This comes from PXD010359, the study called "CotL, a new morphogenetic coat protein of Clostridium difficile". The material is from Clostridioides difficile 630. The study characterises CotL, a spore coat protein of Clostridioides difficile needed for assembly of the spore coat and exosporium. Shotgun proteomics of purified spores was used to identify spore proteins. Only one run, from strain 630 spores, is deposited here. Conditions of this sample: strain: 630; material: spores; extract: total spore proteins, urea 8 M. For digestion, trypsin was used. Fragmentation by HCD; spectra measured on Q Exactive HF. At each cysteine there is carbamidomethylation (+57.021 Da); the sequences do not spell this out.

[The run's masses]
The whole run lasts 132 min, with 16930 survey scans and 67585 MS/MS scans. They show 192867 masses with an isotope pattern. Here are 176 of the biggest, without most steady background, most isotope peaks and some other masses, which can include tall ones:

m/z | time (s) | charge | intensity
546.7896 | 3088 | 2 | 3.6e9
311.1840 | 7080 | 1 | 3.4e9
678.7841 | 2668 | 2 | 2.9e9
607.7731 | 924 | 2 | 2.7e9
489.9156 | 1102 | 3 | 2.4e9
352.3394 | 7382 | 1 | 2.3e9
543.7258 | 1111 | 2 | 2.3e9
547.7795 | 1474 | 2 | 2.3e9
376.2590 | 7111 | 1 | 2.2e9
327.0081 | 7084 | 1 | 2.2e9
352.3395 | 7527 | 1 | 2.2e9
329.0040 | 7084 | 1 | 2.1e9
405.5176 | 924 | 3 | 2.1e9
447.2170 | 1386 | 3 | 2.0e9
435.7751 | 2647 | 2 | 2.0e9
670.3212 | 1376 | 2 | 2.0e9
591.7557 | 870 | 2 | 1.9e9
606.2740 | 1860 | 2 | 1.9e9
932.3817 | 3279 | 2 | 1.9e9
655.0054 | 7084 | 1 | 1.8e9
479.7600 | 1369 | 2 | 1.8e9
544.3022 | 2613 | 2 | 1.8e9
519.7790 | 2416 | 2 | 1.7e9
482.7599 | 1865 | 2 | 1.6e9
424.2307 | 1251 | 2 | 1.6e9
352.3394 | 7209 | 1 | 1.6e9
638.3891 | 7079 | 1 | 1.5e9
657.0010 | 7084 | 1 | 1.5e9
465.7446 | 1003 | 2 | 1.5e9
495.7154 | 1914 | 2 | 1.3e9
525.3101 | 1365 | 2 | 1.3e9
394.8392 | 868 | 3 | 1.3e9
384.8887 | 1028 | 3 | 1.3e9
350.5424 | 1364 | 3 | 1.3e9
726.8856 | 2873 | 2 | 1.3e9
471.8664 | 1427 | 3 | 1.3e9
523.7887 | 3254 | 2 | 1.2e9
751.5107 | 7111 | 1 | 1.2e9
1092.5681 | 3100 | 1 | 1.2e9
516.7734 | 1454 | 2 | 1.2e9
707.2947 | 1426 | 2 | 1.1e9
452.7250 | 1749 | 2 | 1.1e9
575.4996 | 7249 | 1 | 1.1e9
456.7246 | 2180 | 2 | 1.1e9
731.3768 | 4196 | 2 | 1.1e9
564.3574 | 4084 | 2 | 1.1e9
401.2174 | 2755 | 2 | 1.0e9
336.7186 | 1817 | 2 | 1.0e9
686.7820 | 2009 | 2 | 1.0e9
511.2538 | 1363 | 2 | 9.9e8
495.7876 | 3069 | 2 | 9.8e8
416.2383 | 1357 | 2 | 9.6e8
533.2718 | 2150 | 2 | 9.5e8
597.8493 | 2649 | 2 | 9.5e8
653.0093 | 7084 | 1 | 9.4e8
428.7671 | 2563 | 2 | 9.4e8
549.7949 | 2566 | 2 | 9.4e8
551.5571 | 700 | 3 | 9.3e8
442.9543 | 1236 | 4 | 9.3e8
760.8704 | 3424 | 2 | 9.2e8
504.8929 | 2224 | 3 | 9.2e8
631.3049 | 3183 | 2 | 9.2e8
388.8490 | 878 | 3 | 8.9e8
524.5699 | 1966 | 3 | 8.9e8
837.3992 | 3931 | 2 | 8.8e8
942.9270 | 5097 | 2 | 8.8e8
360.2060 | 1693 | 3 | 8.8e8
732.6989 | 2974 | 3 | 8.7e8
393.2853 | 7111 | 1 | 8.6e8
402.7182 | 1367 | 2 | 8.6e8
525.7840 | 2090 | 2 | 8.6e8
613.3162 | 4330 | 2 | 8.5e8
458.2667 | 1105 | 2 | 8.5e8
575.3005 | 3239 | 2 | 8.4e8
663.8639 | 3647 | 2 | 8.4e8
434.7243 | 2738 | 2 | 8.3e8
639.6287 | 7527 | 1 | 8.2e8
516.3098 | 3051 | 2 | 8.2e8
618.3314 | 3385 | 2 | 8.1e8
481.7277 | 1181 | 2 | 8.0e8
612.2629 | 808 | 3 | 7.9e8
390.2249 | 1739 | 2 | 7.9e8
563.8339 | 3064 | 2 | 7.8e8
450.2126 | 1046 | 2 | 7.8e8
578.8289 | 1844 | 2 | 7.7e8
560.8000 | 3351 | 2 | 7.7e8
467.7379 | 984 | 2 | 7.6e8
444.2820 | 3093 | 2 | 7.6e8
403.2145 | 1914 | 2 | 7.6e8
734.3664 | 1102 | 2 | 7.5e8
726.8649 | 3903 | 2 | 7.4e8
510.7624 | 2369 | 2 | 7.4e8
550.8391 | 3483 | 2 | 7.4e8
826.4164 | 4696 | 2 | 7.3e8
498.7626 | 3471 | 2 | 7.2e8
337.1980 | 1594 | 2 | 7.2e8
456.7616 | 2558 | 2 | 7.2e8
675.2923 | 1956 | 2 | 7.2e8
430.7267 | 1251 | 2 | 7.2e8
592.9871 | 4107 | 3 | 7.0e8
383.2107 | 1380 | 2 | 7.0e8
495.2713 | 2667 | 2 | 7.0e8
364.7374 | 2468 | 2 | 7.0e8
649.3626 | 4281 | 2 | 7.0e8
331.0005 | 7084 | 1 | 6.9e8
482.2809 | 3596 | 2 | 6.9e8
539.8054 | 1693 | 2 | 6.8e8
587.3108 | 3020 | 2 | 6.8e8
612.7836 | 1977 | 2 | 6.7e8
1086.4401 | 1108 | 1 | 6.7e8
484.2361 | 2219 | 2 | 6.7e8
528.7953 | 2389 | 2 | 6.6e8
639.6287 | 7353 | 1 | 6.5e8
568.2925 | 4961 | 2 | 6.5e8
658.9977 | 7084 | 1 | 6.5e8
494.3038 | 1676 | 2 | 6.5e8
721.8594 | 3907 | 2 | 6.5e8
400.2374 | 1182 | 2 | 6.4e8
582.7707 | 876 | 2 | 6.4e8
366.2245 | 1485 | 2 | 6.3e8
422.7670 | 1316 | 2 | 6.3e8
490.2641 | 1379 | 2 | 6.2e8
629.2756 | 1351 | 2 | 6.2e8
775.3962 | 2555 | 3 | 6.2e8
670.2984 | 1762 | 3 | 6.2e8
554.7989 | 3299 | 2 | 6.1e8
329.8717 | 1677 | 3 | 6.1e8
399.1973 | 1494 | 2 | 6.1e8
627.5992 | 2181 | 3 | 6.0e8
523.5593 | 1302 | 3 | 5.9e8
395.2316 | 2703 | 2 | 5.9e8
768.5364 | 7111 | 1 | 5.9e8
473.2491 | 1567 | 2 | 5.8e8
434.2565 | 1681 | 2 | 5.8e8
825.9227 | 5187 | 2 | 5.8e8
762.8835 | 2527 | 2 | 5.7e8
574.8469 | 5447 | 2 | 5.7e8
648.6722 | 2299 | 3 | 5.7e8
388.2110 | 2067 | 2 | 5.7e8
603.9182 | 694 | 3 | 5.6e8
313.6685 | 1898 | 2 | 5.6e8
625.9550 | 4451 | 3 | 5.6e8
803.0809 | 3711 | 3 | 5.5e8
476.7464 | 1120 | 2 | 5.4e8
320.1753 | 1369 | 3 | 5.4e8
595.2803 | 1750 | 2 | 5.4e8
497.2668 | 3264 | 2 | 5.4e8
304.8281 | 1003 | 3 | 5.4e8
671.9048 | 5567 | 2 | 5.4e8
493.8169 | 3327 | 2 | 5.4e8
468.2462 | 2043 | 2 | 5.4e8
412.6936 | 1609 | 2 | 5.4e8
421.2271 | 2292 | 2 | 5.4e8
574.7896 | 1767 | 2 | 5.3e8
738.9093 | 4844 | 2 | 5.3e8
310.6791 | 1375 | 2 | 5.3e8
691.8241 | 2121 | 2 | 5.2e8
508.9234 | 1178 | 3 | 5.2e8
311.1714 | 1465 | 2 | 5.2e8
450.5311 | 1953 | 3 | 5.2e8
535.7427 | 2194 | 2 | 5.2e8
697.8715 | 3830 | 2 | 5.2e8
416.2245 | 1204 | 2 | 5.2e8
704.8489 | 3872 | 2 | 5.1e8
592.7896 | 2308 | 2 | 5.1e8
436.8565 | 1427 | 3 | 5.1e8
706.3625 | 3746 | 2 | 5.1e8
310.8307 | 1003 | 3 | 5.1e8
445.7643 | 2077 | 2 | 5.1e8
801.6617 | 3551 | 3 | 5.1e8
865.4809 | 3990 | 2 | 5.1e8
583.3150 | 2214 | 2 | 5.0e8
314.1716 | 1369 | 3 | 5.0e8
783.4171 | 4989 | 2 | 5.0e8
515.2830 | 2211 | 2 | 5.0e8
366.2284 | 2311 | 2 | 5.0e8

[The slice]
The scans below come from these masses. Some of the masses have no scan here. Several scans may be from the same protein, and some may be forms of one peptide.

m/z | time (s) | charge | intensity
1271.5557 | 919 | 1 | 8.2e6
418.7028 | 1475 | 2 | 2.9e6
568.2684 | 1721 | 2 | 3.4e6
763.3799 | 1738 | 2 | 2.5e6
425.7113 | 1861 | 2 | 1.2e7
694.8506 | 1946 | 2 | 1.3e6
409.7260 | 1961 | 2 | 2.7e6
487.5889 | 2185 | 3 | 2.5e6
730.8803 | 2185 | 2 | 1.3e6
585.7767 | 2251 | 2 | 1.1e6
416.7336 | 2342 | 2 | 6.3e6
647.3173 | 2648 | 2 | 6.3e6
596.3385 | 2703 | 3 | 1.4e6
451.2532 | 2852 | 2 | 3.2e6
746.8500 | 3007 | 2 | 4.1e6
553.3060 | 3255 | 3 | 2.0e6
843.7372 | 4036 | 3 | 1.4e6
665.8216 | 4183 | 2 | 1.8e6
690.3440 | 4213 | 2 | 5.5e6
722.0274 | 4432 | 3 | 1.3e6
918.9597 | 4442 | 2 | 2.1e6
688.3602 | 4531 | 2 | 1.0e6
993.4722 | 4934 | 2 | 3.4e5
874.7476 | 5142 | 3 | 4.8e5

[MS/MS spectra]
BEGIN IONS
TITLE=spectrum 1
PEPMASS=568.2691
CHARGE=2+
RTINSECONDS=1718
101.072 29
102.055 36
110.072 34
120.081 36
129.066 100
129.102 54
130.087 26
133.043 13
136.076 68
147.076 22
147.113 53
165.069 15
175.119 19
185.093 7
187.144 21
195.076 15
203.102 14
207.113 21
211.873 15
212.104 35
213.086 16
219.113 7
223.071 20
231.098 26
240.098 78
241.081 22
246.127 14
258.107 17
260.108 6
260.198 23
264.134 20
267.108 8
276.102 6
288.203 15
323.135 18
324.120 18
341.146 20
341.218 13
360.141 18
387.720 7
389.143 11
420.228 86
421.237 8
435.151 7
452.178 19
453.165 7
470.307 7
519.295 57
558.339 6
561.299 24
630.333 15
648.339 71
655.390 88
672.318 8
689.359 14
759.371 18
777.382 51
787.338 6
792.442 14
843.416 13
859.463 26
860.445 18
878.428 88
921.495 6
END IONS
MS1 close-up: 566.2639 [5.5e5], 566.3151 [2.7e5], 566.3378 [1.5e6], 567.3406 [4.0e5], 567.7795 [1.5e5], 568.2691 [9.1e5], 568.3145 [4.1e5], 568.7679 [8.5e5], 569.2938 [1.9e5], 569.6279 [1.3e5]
Ranking:
  EQTEEVCLK (secure, 99%)
Assigned peaks: y1 (147.11), y2 (260.20), y3 (420.23), y4 (519.30), y5 (648.34), y6 (777.38), y7 (878.43), b2 (258.11), y1-H2O (129.10), y1-NH3 (130.09), y5-H2O (630.33), y6-H2O (759.37), b2-H2O (240.10), b2-NH3 (241.08), b3-H2O (341.15), a1 (102.06), TEE internal (360.14), Q immonium (101.07), C(cam) immonium (133.04)

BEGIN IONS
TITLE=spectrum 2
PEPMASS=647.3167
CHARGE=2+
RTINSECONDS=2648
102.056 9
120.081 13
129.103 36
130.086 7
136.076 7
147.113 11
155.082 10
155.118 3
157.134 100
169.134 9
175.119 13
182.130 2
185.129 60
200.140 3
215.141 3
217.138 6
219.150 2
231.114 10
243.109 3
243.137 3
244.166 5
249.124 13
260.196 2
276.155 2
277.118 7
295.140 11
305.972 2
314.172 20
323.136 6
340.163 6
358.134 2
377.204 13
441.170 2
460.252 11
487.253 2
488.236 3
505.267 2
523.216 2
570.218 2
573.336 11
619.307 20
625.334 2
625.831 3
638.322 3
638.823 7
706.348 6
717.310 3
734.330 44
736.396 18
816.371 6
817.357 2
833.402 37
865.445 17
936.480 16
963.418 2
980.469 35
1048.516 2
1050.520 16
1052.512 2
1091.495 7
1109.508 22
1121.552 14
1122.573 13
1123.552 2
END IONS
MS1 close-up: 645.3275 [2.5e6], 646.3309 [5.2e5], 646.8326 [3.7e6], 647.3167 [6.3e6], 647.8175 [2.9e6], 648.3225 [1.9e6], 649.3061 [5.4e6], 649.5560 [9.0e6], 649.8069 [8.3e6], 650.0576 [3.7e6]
Ranking:
  ALEFVDNQTEK (secure, 99%)
Assigned peaks: y1 (147.11), y2 (276.16), y3 (377.20), y4 (505.27), y5 (619.31), y6 (734.33), y7 (833.40), y8 (980.47), y9 (1109.51), b2 (185.13), b3 (314.17), y1-H2O (129.10), y1-NH3 (130.09), y4-H2O (487.25), y4-NH3 (488.24), y6-NH3 (717.31), y7-NH3 (816.37), y9-H2O (1091.50), a2 (157.13), NQ internal (243.11), EF-CO internal (249.12), EF internal (277.12), DNQ internal (358.13), E immonium (102.06), F immonium (120.08)

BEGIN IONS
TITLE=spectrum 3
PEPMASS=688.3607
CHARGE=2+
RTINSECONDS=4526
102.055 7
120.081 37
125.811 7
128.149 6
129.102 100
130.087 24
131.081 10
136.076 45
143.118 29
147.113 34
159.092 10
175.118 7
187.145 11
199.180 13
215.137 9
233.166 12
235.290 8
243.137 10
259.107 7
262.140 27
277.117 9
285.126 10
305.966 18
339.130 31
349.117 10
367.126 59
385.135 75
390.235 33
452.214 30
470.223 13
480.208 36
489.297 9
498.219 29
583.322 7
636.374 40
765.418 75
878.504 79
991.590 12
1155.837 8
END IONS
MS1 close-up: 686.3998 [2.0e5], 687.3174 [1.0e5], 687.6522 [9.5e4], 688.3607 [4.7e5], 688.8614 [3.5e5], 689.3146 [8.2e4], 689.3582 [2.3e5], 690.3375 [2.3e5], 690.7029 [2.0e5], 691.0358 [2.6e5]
Ranking:
  [Gln->pyro-Glu]-QDGTIIEFVKDK (secure, 99%)
Assigned peaks: y1 (147.11), y2 (262.14), y3 (390.24), y4 (489.30), y5 (636.37), y6 (765.42), y7 (878.50), y8 (991.59), b4 (385.14), b5 (498.22), y1-H2O (129.10), y1-NH3 (130.09), b4-H2O (367.13), b5-H2O (480.21), a5 (470.22), TI-CO internal (187.15), TI internal (215.14), EF-H2O internal (259.11), EF internal (277.12), E immonium (102.06), F immonium (120.08)

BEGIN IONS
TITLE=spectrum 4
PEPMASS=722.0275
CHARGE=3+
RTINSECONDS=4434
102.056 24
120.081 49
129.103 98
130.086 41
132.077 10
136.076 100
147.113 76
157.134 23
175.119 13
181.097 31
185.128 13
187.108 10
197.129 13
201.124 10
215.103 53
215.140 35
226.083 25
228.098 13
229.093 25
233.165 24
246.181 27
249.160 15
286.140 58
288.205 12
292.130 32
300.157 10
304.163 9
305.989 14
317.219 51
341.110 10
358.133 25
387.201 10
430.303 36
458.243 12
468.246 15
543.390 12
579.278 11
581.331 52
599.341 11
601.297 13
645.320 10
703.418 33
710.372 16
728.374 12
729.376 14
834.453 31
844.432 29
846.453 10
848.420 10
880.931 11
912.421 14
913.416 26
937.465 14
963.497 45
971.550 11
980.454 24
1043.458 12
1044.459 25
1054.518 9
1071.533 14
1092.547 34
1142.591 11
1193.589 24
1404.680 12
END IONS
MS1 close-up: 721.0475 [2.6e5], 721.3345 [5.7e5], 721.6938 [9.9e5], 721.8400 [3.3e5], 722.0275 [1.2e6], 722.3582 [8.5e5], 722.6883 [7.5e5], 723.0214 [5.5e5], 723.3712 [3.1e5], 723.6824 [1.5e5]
Ranking:
  ELKDIENQTEEMCLLAVK with an M+1 precursor (secure, 99%)
Assigned peaks: y1 (147.11), y2 (246.18), y3 (317.22), y4 (430.30), y5 (543.39), y6 (703.42), y7 (834.45), y8 (963.50), y9 (1092.55), y10 (1193.59), b5 (599.34), b9 (1071.53), y1-H2O (129.10), y1-NH3 (130.09), b4-H2O (468.25), b5-H2O (581.33), b6-H2O (710.37), a1 (102.06), a2 (215.14), CLLA internal (458.24)

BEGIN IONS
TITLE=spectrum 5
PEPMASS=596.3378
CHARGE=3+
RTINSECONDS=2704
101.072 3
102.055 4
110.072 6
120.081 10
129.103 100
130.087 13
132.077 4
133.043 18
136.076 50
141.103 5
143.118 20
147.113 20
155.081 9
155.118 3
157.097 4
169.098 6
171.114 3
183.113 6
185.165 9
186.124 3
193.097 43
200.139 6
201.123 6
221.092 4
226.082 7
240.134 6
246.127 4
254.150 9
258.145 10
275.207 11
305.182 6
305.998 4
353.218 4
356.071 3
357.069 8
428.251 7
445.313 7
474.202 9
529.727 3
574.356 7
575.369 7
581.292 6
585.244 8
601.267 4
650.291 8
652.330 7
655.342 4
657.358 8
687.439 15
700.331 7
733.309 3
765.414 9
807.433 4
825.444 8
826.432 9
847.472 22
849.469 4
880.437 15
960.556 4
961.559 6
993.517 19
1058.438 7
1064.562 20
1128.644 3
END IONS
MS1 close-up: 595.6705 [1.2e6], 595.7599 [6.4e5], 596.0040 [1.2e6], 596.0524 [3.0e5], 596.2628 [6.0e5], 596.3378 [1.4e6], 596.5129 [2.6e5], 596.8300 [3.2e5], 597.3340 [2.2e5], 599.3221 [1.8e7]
Ranking:
  GIKEQTPAICLEAVKK with an M+2 precursor (secure, 99%)
Assigned peaks: y1 (147.11), y2 (275.21), y4 (445.31), y5 (574.36), y6 (687.44), y7 (847.47), y8 (960.56), y10 (1128.64), b2 (171.11), b4 (428.25), b6 (657.36), b8 (825.44), y1-H2O (129.10), y1-NH3 (130.09), b3-H2O++ (141.10), b8-H2O (807.43), a2 (143.12), CLEA internal (474.20), Q immonium (101.07), E immonium (102.06), C(cam) immonium (133.04), y8 isotope (961.56)

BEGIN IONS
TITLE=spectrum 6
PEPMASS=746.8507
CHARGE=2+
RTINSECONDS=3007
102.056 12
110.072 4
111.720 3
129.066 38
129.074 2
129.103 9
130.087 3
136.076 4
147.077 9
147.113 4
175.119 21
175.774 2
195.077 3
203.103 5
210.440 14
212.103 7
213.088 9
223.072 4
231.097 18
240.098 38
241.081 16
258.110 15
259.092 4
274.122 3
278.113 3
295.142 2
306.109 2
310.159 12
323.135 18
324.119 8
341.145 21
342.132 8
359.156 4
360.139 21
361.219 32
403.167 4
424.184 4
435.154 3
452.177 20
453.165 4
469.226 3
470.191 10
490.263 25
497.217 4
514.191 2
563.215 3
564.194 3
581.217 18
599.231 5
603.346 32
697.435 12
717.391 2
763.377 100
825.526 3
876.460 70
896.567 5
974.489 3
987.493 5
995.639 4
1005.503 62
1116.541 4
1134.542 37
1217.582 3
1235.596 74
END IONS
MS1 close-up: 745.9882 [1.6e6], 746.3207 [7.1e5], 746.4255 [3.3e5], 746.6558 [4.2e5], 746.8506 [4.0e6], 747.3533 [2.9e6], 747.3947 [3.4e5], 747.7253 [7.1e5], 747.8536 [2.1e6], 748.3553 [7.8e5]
Ranking:
  EQTEEICLESVR (secure, 99%)
Assigned peaks: y1 (175.12), y3 (361.22), y4 (490.26), y5 (603.35), y6 (763.38), y7 (876.46), y8 (1005.50), y9 (1134.54), y10 (1235.60), b2 (258.11), b3 (359.16), y8-H2O (987.49), y9-H2O (1116.54), y10-H2O (1217.58), b2-H2O (240.10), b2-NH3 (241.08), b3-H2O (341.15), b3-NH3 (342.13), b4-H2O (470.19), b5-H2O (599.23), a1 (102.06), TE-CO internal (203.10), TE-H2O internal (213.09), TE internal (231.10), EE internal (259.09), IC internal (274.12), TEE internal (360.14), EIC internal (403.17)
Apparently also in the isolation window: MDLHVAKPGVVIGR (2+), giving b4 (497.22), y7 (697.44), y8 (825.53), y9 (896.57), y10 (995.64)

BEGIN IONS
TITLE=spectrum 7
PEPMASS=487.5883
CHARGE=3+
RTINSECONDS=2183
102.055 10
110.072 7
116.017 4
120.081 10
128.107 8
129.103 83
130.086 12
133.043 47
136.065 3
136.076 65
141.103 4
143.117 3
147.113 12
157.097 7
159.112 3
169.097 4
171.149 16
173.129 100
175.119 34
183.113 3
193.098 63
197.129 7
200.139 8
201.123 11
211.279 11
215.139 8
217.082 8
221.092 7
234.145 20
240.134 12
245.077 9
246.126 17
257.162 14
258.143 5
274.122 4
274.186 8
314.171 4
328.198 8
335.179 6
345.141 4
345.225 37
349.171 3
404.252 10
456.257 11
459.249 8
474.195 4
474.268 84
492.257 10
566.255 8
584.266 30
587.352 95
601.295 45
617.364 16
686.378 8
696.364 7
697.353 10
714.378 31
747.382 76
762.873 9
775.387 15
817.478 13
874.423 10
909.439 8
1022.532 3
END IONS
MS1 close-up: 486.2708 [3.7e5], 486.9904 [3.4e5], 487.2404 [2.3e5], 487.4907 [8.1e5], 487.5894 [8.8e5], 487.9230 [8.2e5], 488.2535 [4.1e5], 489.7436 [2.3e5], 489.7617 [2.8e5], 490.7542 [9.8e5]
Ranking:
  KQTENICIEAVR (secure, 99%)
Assigned peaks: y1 (175.12), y2 (274.19), y3 (345.23), y4 (474.27), y5 (587.35), y6 (747.38), b2 (257.16), b5 (601.30), b6 (714.38), y3-NH3 (328.20), y4-H2O (456.26), b2-NH3 (240.13), b2-H2O++ (120.08), b5-NH3 (584.27), b6-H2O (696.36), b6-NH3 (697.35), IC-CO internal (246.13), IC internal (274.12), IEA internal (314.17), TEN internal (345.14), E immonium (102.06), C(cam) immonium (133.04)

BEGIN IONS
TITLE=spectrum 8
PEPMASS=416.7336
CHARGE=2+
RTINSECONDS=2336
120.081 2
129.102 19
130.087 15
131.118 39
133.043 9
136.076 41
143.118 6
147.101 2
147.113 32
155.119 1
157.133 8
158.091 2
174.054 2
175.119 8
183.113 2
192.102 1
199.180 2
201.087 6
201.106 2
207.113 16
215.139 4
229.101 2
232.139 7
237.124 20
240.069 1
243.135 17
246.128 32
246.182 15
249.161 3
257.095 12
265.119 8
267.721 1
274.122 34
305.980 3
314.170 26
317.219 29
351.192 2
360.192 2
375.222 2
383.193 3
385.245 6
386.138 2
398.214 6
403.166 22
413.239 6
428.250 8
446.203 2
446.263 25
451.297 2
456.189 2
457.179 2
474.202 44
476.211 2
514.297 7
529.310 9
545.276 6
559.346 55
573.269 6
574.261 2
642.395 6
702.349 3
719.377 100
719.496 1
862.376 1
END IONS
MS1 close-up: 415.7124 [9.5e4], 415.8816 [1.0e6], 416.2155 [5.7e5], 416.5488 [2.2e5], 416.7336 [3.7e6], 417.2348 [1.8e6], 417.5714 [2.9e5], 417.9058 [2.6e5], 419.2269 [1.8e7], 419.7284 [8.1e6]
Ranking:
  ICLEAVK (uncertain, 45%)
  ICIEAVK (uncertain, 45%)
Assigned peaks, assuming the first: y1 (147.11), y2 (246.18), y3 (317.22), y4 (446.26), y5 (559.35), y6 (719.38), y6++ (360.19), b2 (274.12), y1-H2O (129.10), y1-NH3 (130.09), y4-H2O (428.25), y6-NH3 (702.35), a2 (246.13), EA internal (201.09), LE-CO internal (215.14), LE internal (243.14), LEA internal (314.17), CLE internal (403.17), LEAV internal (413.24), CLEA internal (474.20), C(cam) immonium (133.04)

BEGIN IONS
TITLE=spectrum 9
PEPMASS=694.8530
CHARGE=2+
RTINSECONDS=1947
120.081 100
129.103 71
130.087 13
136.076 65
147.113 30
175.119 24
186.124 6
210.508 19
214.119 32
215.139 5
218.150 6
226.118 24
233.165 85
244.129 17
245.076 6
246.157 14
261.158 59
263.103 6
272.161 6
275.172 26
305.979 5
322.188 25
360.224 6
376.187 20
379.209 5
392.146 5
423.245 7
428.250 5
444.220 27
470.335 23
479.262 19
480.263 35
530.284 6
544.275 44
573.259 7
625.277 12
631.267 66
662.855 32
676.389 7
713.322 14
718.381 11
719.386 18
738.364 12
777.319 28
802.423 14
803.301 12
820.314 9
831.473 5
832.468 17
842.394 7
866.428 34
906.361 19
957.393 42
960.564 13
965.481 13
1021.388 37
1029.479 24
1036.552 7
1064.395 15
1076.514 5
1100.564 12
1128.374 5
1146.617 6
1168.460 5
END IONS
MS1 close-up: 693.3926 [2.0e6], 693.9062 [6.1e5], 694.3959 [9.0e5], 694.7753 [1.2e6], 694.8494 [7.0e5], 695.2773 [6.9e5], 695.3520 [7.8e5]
Ranking:
  RSYM[Oxidation]ALQYVNK (probable, 90%)
Assigned peaks: y1 (147.11), y2 (261.16), y3 (360.22), b5 (625.28), b6 (738.36), b7 (866.43), b8 (1029.48), y1-H2O (129.10), y1-NH3 (130.09), y2-NH3 (244.13), y8-NH3 (965.48), b7-CH4SO (802.42), a3 (379.21), precursor-CH4SO++ (662.86), Y immonium (136.08)

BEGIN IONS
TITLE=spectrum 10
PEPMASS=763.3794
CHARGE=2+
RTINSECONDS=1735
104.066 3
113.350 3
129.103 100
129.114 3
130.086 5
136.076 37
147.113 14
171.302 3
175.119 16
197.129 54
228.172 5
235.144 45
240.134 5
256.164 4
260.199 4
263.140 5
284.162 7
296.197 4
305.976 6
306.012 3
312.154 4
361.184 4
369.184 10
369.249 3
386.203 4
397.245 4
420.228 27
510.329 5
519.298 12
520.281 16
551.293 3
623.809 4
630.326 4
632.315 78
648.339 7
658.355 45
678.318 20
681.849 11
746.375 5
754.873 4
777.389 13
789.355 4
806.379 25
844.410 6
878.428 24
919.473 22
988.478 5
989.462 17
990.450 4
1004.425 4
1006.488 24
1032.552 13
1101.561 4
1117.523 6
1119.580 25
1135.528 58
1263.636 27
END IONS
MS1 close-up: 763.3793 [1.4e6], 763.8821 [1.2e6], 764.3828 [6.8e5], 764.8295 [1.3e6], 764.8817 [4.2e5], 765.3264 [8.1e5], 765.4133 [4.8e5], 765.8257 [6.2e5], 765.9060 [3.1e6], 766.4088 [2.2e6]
Against scan 1, the neutral mass is about 390.22 Da heavier. The peaks in common include that scan's y1, y2, y3, y4 and y6. Shifted by that mass: that scan's b2 to 648.34 (b5 here).
Ranking:
  YVKEQTEEVCLK (secure, 99%)
Assigned peaks: y1 (147.11), y2 (260.20), y3 (420.23), y4 (519.30), y6 (777.39), y8 (1006.49), y9 (1135.53), y10 (1263.64), y10++ (632.32), y11++ (681.85), b2 (263.14), b4 (520.28), b5 (648.34), b7 (878.43), y1-H2O (129.10), y1-NH3 (130.09), y8-H2O (988.48), y9-H2O (1117.52), y10-NH3++ (623.81), b5-H2O (630.33), b8-H2O (989.46), b8-NH3 (990.45), a2 (235.14), precursor-NH3++ (754.87), VK internal (228.17), KEQ internal (386.20), Y immonium (136.08)

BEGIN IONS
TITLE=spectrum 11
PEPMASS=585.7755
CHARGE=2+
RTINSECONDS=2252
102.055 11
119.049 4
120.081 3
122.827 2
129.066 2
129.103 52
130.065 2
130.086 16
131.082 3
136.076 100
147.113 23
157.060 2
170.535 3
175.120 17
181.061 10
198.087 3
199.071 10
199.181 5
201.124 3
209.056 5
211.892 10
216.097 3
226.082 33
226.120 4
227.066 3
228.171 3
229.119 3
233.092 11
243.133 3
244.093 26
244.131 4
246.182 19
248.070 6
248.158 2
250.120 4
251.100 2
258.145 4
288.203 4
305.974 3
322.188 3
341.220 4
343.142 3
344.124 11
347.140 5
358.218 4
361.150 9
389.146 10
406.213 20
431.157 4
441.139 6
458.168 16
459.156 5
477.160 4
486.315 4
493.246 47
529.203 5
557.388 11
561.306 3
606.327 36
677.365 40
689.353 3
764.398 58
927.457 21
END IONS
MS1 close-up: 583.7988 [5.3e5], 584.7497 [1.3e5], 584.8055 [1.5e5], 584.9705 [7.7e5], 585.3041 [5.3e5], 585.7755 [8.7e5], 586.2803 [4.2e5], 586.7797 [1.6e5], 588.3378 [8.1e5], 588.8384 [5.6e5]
Ranking:
  ENYSALSCVK (secure, 99%)
Assigned peaks: y1 (147.11), y2 (246.18), y3 (406.21), y4 (493.25), y5 (606.33), y6 (677.37), y7 (764.40), y8 (927.46), b2 (244.09), y1-H2O (129.10), y1-NH3 (130.09), y2-H2O (228.17), b2-H2O (226.08), b2-NH3 (227.07), b3-H2O (389.15), b4-NH3 (477.16), a1 (102.06), a2 (216.10), LS internal (201.12), SC internal (248.07), SCV internal (347.14), Y immonium (136.08)

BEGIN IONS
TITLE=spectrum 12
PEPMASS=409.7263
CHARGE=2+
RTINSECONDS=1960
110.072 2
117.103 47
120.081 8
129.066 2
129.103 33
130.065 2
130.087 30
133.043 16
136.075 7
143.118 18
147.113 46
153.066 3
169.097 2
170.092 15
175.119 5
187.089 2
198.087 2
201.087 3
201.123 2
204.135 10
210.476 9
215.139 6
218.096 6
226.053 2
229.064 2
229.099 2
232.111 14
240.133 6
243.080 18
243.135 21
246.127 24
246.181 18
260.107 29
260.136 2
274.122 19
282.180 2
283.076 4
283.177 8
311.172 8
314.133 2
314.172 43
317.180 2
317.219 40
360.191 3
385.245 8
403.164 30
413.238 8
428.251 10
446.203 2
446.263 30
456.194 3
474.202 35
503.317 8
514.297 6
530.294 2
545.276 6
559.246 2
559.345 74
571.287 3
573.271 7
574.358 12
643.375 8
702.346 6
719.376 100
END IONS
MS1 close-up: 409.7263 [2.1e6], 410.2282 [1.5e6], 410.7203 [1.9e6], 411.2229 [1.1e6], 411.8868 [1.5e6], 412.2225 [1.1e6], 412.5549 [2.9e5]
Ranking:
  VCLEAVK (probable, 90%)
  VCIEAVK (outside chance, 10%)
Assigned peaks, assuming the first: y1 (147.11), y2 (246.18), y3 (317.22), y4 (446.26), y5 (559.35), y6 (719.38), y6++ (360.19), b2 (260.11), b5 (573.27), y1-H2O (129.10), y1-NH3 (130.09), y4-H2O (428.25), y6-NH3 (702.35), a2 (232.11), a5 (545.28), EA internal (201.09), LE-CO internal (215.14), LE internal (243.14), CL-CO internal (246.13), CL internal (274.12), LEA internal (314.17), CLE internal (403.16), LEAV internal (413.24), CLEA internal (474.20), C(cam) immonium (133.04)

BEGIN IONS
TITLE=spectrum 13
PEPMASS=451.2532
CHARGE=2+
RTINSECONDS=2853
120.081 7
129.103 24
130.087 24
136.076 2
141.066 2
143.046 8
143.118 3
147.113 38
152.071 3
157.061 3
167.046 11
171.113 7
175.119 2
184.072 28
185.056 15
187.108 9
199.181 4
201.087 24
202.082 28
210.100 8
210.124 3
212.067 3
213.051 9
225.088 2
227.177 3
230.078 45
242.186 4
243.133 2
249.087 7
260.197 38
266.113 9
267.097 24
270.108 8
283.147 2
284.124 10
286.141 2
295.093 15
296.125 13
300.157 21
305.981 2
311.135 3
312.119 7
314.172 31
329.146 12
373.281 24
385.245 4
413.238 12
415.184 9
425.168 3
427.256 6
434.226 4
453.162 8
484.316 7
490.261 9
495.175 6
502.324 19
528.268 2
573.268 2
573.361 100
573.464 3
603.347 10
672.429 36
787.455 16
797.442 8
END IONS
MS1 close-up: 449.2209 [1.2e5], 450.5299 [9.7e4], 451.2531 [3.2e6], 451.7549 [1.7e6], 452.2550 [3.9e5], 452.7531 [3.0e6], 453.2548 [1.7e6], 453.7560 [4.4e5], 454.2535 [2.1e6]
Ranking:
  NDVAEILK (secure, 99%)
Assigned peaks: y1 (147.11), y2 (260.20), y3 (373.28), y4 (502.32), y5 (573.36), y6 (672.43), y7 (787.46), b2 (230.08), b3 (329.15), y1-H2O (129.10), y1-NH3 (130.09), y2-H2O (242.19), y4-H2O (484.32), b2-H2O (212.07), b2-NH3 (213.05), b3-H2O (311.14), b3-NH3 (312.12), a2 (202.08), VA-CO internal (143.12), VA internal (171.11), IL-CO internal (199.18), AE internal (201.09), IL internal (227.18), EI internal (243.13), DVA internal (286.14), VAE internal (300.16), AEI internal (314.17), VAEI internal (413.24), DVAE internal (415.18), AEIL internal (427.26)

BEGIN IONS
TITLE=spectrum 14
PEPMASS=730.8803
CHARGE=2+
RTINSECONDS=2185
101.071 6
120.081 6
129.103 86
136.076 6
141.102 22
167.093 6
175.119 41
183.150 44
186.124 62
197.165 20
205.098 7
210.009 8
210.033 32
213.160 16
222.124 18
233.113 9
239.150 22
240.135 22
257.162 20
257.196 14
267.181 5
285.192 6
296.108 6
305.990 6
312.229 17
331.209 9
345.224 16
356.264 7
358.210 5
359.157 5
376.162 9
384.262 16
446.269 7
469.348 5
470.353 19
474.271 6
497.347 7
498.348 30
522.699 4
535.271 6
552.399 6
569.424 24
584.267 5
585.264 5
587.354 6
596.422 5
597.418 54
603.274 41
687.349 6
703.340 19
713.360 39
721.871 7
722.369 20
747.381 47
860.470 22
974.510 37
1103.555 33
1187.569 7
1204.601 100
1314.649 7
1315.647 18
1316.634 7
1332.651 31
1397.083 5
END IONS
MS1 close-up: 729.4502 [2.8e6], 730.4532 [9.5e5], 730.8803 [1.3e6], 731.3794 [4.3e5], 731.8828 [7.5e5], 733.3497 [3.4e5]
The same neutral mass as scan 7, at another charge and at about the same time. The peaks in common include that scan's b2, y1, y3, y4, y5 and y6.
Ranking:
  KQTENICIEAVR (secure, 99%)
Assigned peaks: y1 (175.12), y3 (345.22), y4 (474.27), y5 (587.35), y6 (747.38), y7 (860.47), y8 (974.51), y9 (1103.56), y10 (1204.60), y11 (1332.65), b2 (257.16), b3 (358.21), b10 (1187.57), y11-H2O (1314.65), y11-NH3 (1315.65), b2-H2O (239.15), b2-NH3 (240.14), b5-NH3 (584.27), precursor-H2O++ (721.87), precursor-NH3++ (722.37), QTE internal (359.16), Q immonium (101.07)

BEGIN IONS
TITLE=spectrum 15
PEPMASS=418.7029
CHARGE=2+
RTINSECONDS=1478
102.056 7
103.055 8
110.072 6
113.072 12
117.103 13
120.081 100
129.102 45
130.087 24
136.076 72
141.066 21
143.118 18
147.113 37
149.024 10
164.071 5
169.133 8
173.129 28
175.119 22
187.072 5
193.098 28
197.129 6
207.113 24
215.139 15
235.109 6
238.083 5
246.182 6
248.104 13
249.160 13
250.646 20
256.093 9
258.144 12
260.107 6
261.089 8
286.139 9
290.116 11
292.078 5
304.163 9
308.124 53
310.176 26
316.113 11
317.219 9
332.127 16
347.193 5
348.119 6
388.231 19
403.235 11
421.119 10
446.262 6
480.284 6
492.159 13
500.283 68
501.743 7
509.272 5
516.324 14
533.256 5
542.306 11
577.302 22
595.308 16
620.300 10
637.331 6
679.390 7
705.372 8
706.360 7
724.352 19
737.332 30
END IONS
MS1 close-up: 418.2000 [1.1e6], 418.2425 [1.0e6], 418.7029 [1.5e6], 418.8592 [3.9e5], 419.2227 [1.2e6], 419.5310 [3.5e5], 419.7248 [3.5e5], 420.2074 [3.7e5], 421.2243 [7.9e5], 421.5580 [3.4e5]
Ranking:
  VCMEAVK (probable, 90%)
Assigned peaks: y1 (147.11), y2 (246.18), y3 (317.22), y4 (446.26), y5 (577.30), y6 (737.33), b2 (260.11), y1-H2O (129.10), y1-NH3 (130.09), E immonium (102.06)

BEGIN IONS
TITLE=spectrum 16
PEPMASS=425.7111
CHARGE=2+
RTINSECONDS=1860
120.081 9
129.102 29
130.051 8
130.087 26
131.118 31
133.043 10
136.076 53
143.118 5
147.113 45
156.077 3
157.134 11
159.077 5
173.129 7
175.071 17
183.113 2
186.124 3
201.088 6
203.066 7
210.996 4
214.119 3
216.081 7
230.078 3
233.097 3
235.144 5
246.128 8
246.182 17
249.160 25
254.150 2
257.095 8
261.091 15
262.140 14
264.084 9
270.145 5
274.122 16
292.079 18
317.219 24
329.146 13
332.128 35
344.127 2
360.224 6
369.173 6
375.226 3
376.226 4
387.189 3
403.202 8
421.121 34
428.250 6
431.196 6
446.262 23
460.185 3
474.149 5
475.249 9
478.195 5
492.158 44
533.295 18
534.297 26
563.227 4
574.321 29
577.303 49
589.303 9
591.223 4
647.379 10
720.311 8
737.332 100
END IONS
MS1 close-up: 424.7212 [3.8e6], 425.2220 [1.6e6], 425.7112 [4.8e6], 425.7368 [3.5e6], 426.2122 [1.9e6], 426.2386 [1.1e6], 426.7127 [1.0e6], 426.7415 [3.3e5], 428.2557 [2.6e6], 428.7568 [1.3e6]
Ranking:
  ICMEAVK (secure, 99%)
Assigned peaks: y1 (147.11), y2 (246.18), y3 (317.22), y4 (446.26), y5 (577.30), y6 (737.33), y6++ (369.17), b2 (274.12), y1-H2O (129.10), y1-NH3 (130.09), y4-H2O (428.25), y6-NH3 (720.31), a2 (246.13), MEA internal (332.13), CME internal (421.12), MEAV internal (431.20), CMEA internal (492.16), C(cam) immonium (133.04)

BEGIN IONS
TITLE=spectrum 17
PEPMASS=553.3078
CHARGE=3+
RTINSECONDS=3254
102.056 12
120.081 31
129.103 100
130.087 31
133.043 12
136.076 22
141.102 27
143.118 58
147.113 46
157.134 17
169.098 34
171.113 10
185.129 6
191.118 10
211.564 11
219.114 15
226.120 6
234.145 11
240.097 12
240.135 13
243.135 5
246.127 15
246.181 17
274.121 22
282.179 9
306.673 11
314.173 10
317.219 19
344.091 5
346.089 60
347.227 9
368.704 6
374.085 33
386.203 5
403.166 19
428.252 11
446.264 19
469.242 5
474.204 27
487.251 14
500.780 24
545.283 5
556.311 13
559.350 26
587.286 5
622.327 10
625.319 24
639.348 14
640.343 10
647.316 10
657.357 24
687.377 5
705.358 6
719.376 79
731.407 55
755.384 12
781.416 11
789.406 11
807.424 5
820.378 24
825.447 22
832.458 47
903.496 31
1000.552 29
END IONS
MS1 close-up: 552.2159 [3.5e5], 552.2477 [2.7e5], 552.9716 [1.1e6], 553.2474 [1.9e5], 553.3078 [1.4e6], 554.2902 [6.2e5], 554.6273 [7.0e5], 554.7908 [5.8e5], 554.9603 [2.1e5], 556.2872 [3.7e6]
Ranking:
  GIKEQTPAICLEAVK with an M+1 precursor (secure, 99%)
Assigned peaks: y1 (147.11), y2 (246.18), y3 (317.22), y4 (446.26), y5 (559.35), y6 (719.38), y7 (832.46), y8 (903.50), y9 (1000.55), y9++ (500.78), b2 (171.11), b4 (428.25), b5 (556.31), b6 (657.36), b8 (825.45), y1-H2O (129.10), y1-NH3 (130.09), b3-NH3 (282.18), b3-H2O++ (141.10), b6-H2O (639.35), b7-H2O++ (368.70), a2 (143.12), AI-CO internal (157.13), PA internal (169.10), AI internal (185.13), LE internal (243.14), IC-CO internal (246.13), IC internal (274.12), LEA internal (314.17), KEQ internal (386.20), CLE internal (403.17), CLEA internal (474.20), KEQT internal (487.25), E immonium (102.06), C(cam) immonium (133.04)

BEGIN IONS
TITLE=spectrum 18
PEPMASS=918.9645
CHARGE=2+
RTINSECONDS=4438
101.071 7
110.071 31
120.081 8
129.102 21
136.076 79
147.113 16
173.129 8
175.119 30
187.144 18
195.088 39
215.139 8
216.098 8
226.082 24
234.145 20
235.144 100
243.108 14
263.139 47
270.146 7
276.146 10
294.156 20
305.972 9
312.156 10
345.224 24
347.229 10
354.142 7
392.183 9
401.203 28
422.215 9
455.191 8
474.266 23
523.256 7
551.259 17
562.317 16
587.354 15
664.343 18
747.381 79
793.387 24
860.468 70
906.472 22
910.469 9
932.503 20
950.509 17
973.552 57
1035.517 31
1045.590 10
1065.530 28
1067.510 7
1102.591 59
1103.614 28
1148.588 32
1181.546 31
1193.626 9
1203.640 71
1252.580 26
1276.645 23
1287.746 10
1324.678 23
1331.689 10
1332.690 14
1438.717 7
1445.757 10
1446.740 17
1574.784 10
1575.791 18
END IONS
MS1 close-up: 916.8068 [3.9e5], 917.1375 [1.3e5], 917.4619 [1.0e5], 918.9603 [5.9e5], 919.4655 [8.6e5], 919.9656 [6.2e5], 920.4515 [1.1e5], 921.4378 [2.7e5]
Ranking:
  YVENQTELICLEAVR (secure, 99%)
Assigned peaks: y1 (175.12), y3 (345.22), y4 (474.27), y5 (587.35), y6 (747.38), y7 (860.47), y8 (973.55), y9 (1102.59), y10 (1203.64), y11 (1331.69), y13 (1574.78), b2 (263.14), b3 (392.18), a2 (235.14), NQ internal (243.11), Q immonium (101.07), Y immonium (136.08), y11 isotope (1332.69), y13 isotope (1575.79)

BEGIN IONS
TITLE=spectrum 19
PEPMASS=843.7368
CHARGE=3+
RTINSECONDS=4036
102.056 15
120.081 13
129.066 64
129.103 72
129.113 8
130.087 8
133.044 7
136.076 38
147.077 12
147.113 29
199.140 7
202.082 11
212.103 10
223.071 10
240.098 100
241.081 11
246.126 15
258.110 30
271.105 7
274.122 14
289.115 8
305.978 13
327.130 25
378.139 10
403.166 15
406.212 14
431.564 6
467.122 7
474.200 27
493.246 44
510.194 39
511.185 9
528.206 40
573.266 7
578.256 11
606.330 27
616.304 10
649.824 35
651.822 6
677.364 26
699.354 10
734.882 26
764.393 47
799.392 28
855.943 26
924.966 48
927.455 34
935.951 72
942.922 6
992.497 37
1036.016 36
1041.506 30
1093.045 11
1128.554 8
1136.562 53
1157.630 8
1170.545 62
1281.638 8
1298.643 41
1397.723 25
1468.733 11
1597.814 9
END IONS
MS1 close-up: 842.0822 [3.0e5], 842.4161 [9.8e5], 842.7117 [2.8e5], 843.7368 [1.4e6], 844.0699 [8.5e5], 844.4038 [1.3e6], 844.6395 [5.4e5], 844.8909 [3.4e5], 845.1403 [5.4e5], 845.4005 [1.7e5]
Compared with scan 11, this peptide measures about 1358.65 Da heavier. The peaks in common include that scan's y1, y3, y4, y5, y6, y7 and y8.
Ranking:
  EQSNSICLEAVKENYSALSCVK (secure, 99%)
Assigned peaks: y1 (147.11), y3 (406.21), y4 (493.25), y5 (606.33), y6 (677.36), y7 (764.39), y8 (927.46), y9 (1041.51), y10 (1170.55), y11 (1298.64), y11++ (649.82), y12 (1397.72), y12++ (699.35), y13 (1468.73), y13++ (734.88), y14 (1597.81), y14++ (799.39), y15++ (855.94), y16++ (935.95), y17++ (992.50), y18++ (1036.02), y19++ (1093.05), y20++ (1136.56), b2 (258.11), y1-H2O (129.10), y1-NH3 (130.09), y11-NH3 (1281.64), b2-H2O (240.10), b2-NH3 (241.08), b3-H2O (327.13), b5-H2O (528.21), a1 (102.06), SN internal (202.08), IC-CO internal (246.13), SNS-H2O internal (271.11), IC internal (274.12), SNS internal (289.12), CLE internal (403.17), CLEA internal (474.20), C(cam) immonium (133.04), Y immonium (136.08)

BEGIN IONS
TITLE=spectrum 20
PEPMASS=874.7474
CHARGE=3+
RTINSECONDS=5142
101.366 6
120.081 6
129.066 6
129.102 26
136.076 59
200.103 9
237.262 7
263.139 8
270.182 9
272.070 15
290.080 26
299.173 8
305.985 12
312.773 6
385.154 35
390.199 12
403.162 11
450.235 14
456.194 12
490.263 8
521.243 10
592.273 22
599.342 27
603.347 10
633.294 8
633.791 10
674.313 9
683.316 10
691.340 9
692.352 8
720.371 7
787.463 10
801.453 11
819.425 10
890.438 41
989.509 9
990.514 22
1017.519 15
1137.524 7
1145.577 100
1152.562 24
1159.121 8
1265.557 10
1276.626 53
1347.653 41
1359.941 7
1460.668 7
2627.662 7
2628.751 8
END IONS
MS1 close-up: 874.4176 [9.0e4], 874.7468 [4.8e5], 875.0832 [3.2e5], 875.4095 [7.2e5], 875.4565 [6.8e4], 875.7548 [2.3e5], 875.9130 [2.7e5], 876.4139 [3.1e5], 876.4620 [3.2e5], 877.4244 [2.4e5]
Ranking: none found
Some peaks fit a peptide that may have been co-isolated: ECLAMGADDAILLSDR (2+), giving b2 (290.08), b3 (403.16), y4 (490.26), y5 (603.35), y7 (787.46), y9 (1017.52), y11 (1145.58), y12 (1276.63), y13 (1347.65), b14 (1460.67)

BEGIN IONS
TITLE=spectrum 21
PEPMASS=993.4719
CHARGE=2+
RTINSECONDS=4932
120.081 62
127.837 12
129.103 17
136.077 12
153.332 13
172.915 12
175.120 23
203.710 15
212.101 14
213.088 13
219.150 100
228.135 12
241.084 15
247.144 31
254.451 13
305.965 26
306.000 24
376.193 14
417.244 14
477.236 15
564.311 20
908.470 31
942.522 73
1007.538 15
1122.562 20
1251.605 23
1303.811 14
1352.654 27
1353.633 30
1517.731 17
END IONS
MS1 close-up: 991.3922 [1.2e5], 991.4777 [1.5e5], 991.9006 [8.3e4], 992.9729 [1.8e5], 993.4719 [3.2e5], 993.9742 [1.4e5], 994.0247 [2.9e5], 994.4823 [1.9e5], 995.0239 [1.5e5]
Ranking:
  FVEEQTEDVCLAFIER with an M+1 precursor (secure, 99%)
Assigned peaks: y1 (175.12), y3 (417.24), y4 (564.31), y7 (908.47), y8 (1007.54), y9 (1122.56), y10 (1251.61), y11 (1352.65), b2 (247.14), b3 (376.19), a2 (219.15), F immonium (120.08)

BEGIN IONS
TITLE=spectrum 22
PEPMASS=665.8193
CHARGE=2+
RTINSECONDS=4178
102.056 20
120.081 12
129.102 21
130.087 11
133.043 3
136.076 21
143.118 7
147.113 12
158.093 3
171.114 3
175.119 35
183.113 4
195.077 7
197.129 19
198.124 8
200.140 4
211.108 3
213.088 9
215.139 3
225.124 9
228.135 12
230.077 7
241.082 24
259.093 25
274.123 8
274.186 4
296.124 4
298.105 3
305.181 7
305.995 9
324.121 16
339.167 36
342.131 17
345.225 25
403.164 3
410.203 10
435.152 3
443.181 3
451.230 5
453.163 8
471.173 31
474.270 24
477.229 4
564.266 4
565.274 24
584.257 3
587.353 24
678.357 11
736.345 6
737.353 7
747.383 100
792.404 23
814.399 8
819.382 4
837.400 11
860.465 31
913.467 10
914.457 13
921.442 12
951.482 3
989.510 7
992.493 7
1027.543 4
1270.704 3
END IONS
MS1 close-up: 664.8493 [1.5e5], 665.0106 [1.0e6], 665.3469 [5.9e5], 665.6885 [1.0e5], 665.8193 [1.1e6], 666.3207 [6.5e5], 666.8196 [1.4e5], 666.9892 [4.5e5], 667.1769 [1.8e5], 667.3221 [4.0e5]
Ranking:
  [Gln->pyro-Glu]-QTEEICLEAVR (favoured, 70%)
  [Gln->pyro-Glu]-QTEEICIEAVR (outside chance, 30%)
Assigned peaks, assuming the first: y1 (175.12), y2 (274.19), y3 (345.23), y4 (474.27), y5 (587.35), y6 (747.38), y7 (860.47), y8 (989.51), b2 (213.09), b3 (342.13), b4 (471.17), b5 (584.26), y1-NH3 (158.09), b2-H2O (195.08), b3-H2O (324.12), b4-H2O (453.16), a4 (443.18), AV-CO internal (143.12), AV internal (171.11), EE-H2O internal (241.08), EE internal (259.09), IC internal (274.12), EIC internal (403.16), E immonium (102.06), C(cam) immonium (133.04)

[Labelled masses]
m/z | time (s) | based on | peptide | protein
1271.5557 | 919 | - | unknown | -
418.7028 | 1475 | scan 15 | VCMEAVK | DUF4116 domain-containing protein (Q183I8)
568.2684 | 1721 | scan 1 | EQTEEVCLK | DUF4116 domain-containing protein (Q183I8)
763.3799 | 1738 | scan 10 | YVKEQTEEVCLK | DUF4116 domain-containing protein (Q183I8)
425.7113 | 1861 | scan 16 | ICMEAVK | DUF4116 domain-containing protein (Q183I8)
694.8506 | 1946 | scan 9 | RSYM[Oxidation]ALQYVNK | DUF4116 domain-containing protein (Q183I8)
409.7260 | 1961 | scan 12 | VCLEAVK | DUF4116 domain-containing protein (Q183I8)
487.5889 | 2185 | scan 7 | KQTENICIEAVR | DUF4116 domain-containing protein (Q183I8)
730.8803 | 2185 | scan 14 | KQTENICIEAVR | DUF4116 domain-containing protein (Q183I8)
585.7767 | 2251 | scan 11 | ENYSALSCVK | DUF4116 domain-containing protein (Q183I8)
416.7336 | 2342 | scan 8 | ICLEAVK (I or L uncertain) | DUF4116 domain-containing protein (Q183I8)
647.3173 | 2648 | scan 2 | ALEFVDNQTEK | DUF4116 domain-containing protein (Q183I8)
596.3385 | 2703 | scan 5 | GIKEQTPAICLEAVKK with an M+2 precursor | DUF4116 domain-containing protein (Q183I8)
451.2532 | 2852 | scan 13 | NDVAEILK | DUF4116 domain-containing protein (Q183I8)
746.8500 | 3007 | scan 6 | EQTEEICLESVR | DUF4116 domain-containing protein (Q183I8)
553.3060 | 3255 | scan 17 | GIKEQTPAICLEAVK with an M+1 precursor | DUF4116 domain-containing protein (Q183I8)
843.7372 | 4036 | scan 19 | EQSNSICLEAVKENYSALSCVK | DUF4116 domain-containing protein (Q183I8)
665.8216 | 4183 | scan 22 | [Gln->pyro-Glu]-QTEEICLEAVR (I or L uncertain) | DUF4116 domain-containing protein (Q183I8)
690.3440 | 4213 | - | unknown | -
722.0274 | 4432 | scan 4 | ELKDIENQTEEMCLLAVK with an M+1 precursor | DUF4116 domain-containing protein (Q183I8)
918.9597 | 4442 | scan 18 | YVENQTELICLEAVR | DUF4116 domain-containing protein (Q183I8)
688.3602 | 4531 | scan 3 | [Gln->pyro-Glu]-QDGTIIEFVKDK | DUF4116 domain-containing protein (Q183I8)
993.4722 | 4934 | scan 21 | FVEEQTEDVCLAFIER with an M+1 precursor | DUF4116 domain-containing protein (Q183I8)
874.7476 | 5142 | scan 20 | unknown | -

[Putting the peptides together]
- Scans 1, 2, 3, 4, 5, 6, 7, 8, 9, 10, 11, 12, 13, 14, 15, 16, 17, 18, 19, 21 and 22: 20 peptides of DUF4116 domain-containing protein (CD630_27510, Q183I8). These scans cover residues 55-84, 88-94, 110-116, 151-166, 170-193, 203-224, 252-280, 291-302, 313-324, 360-374, 404-415 and 445-462 of its 476 residues.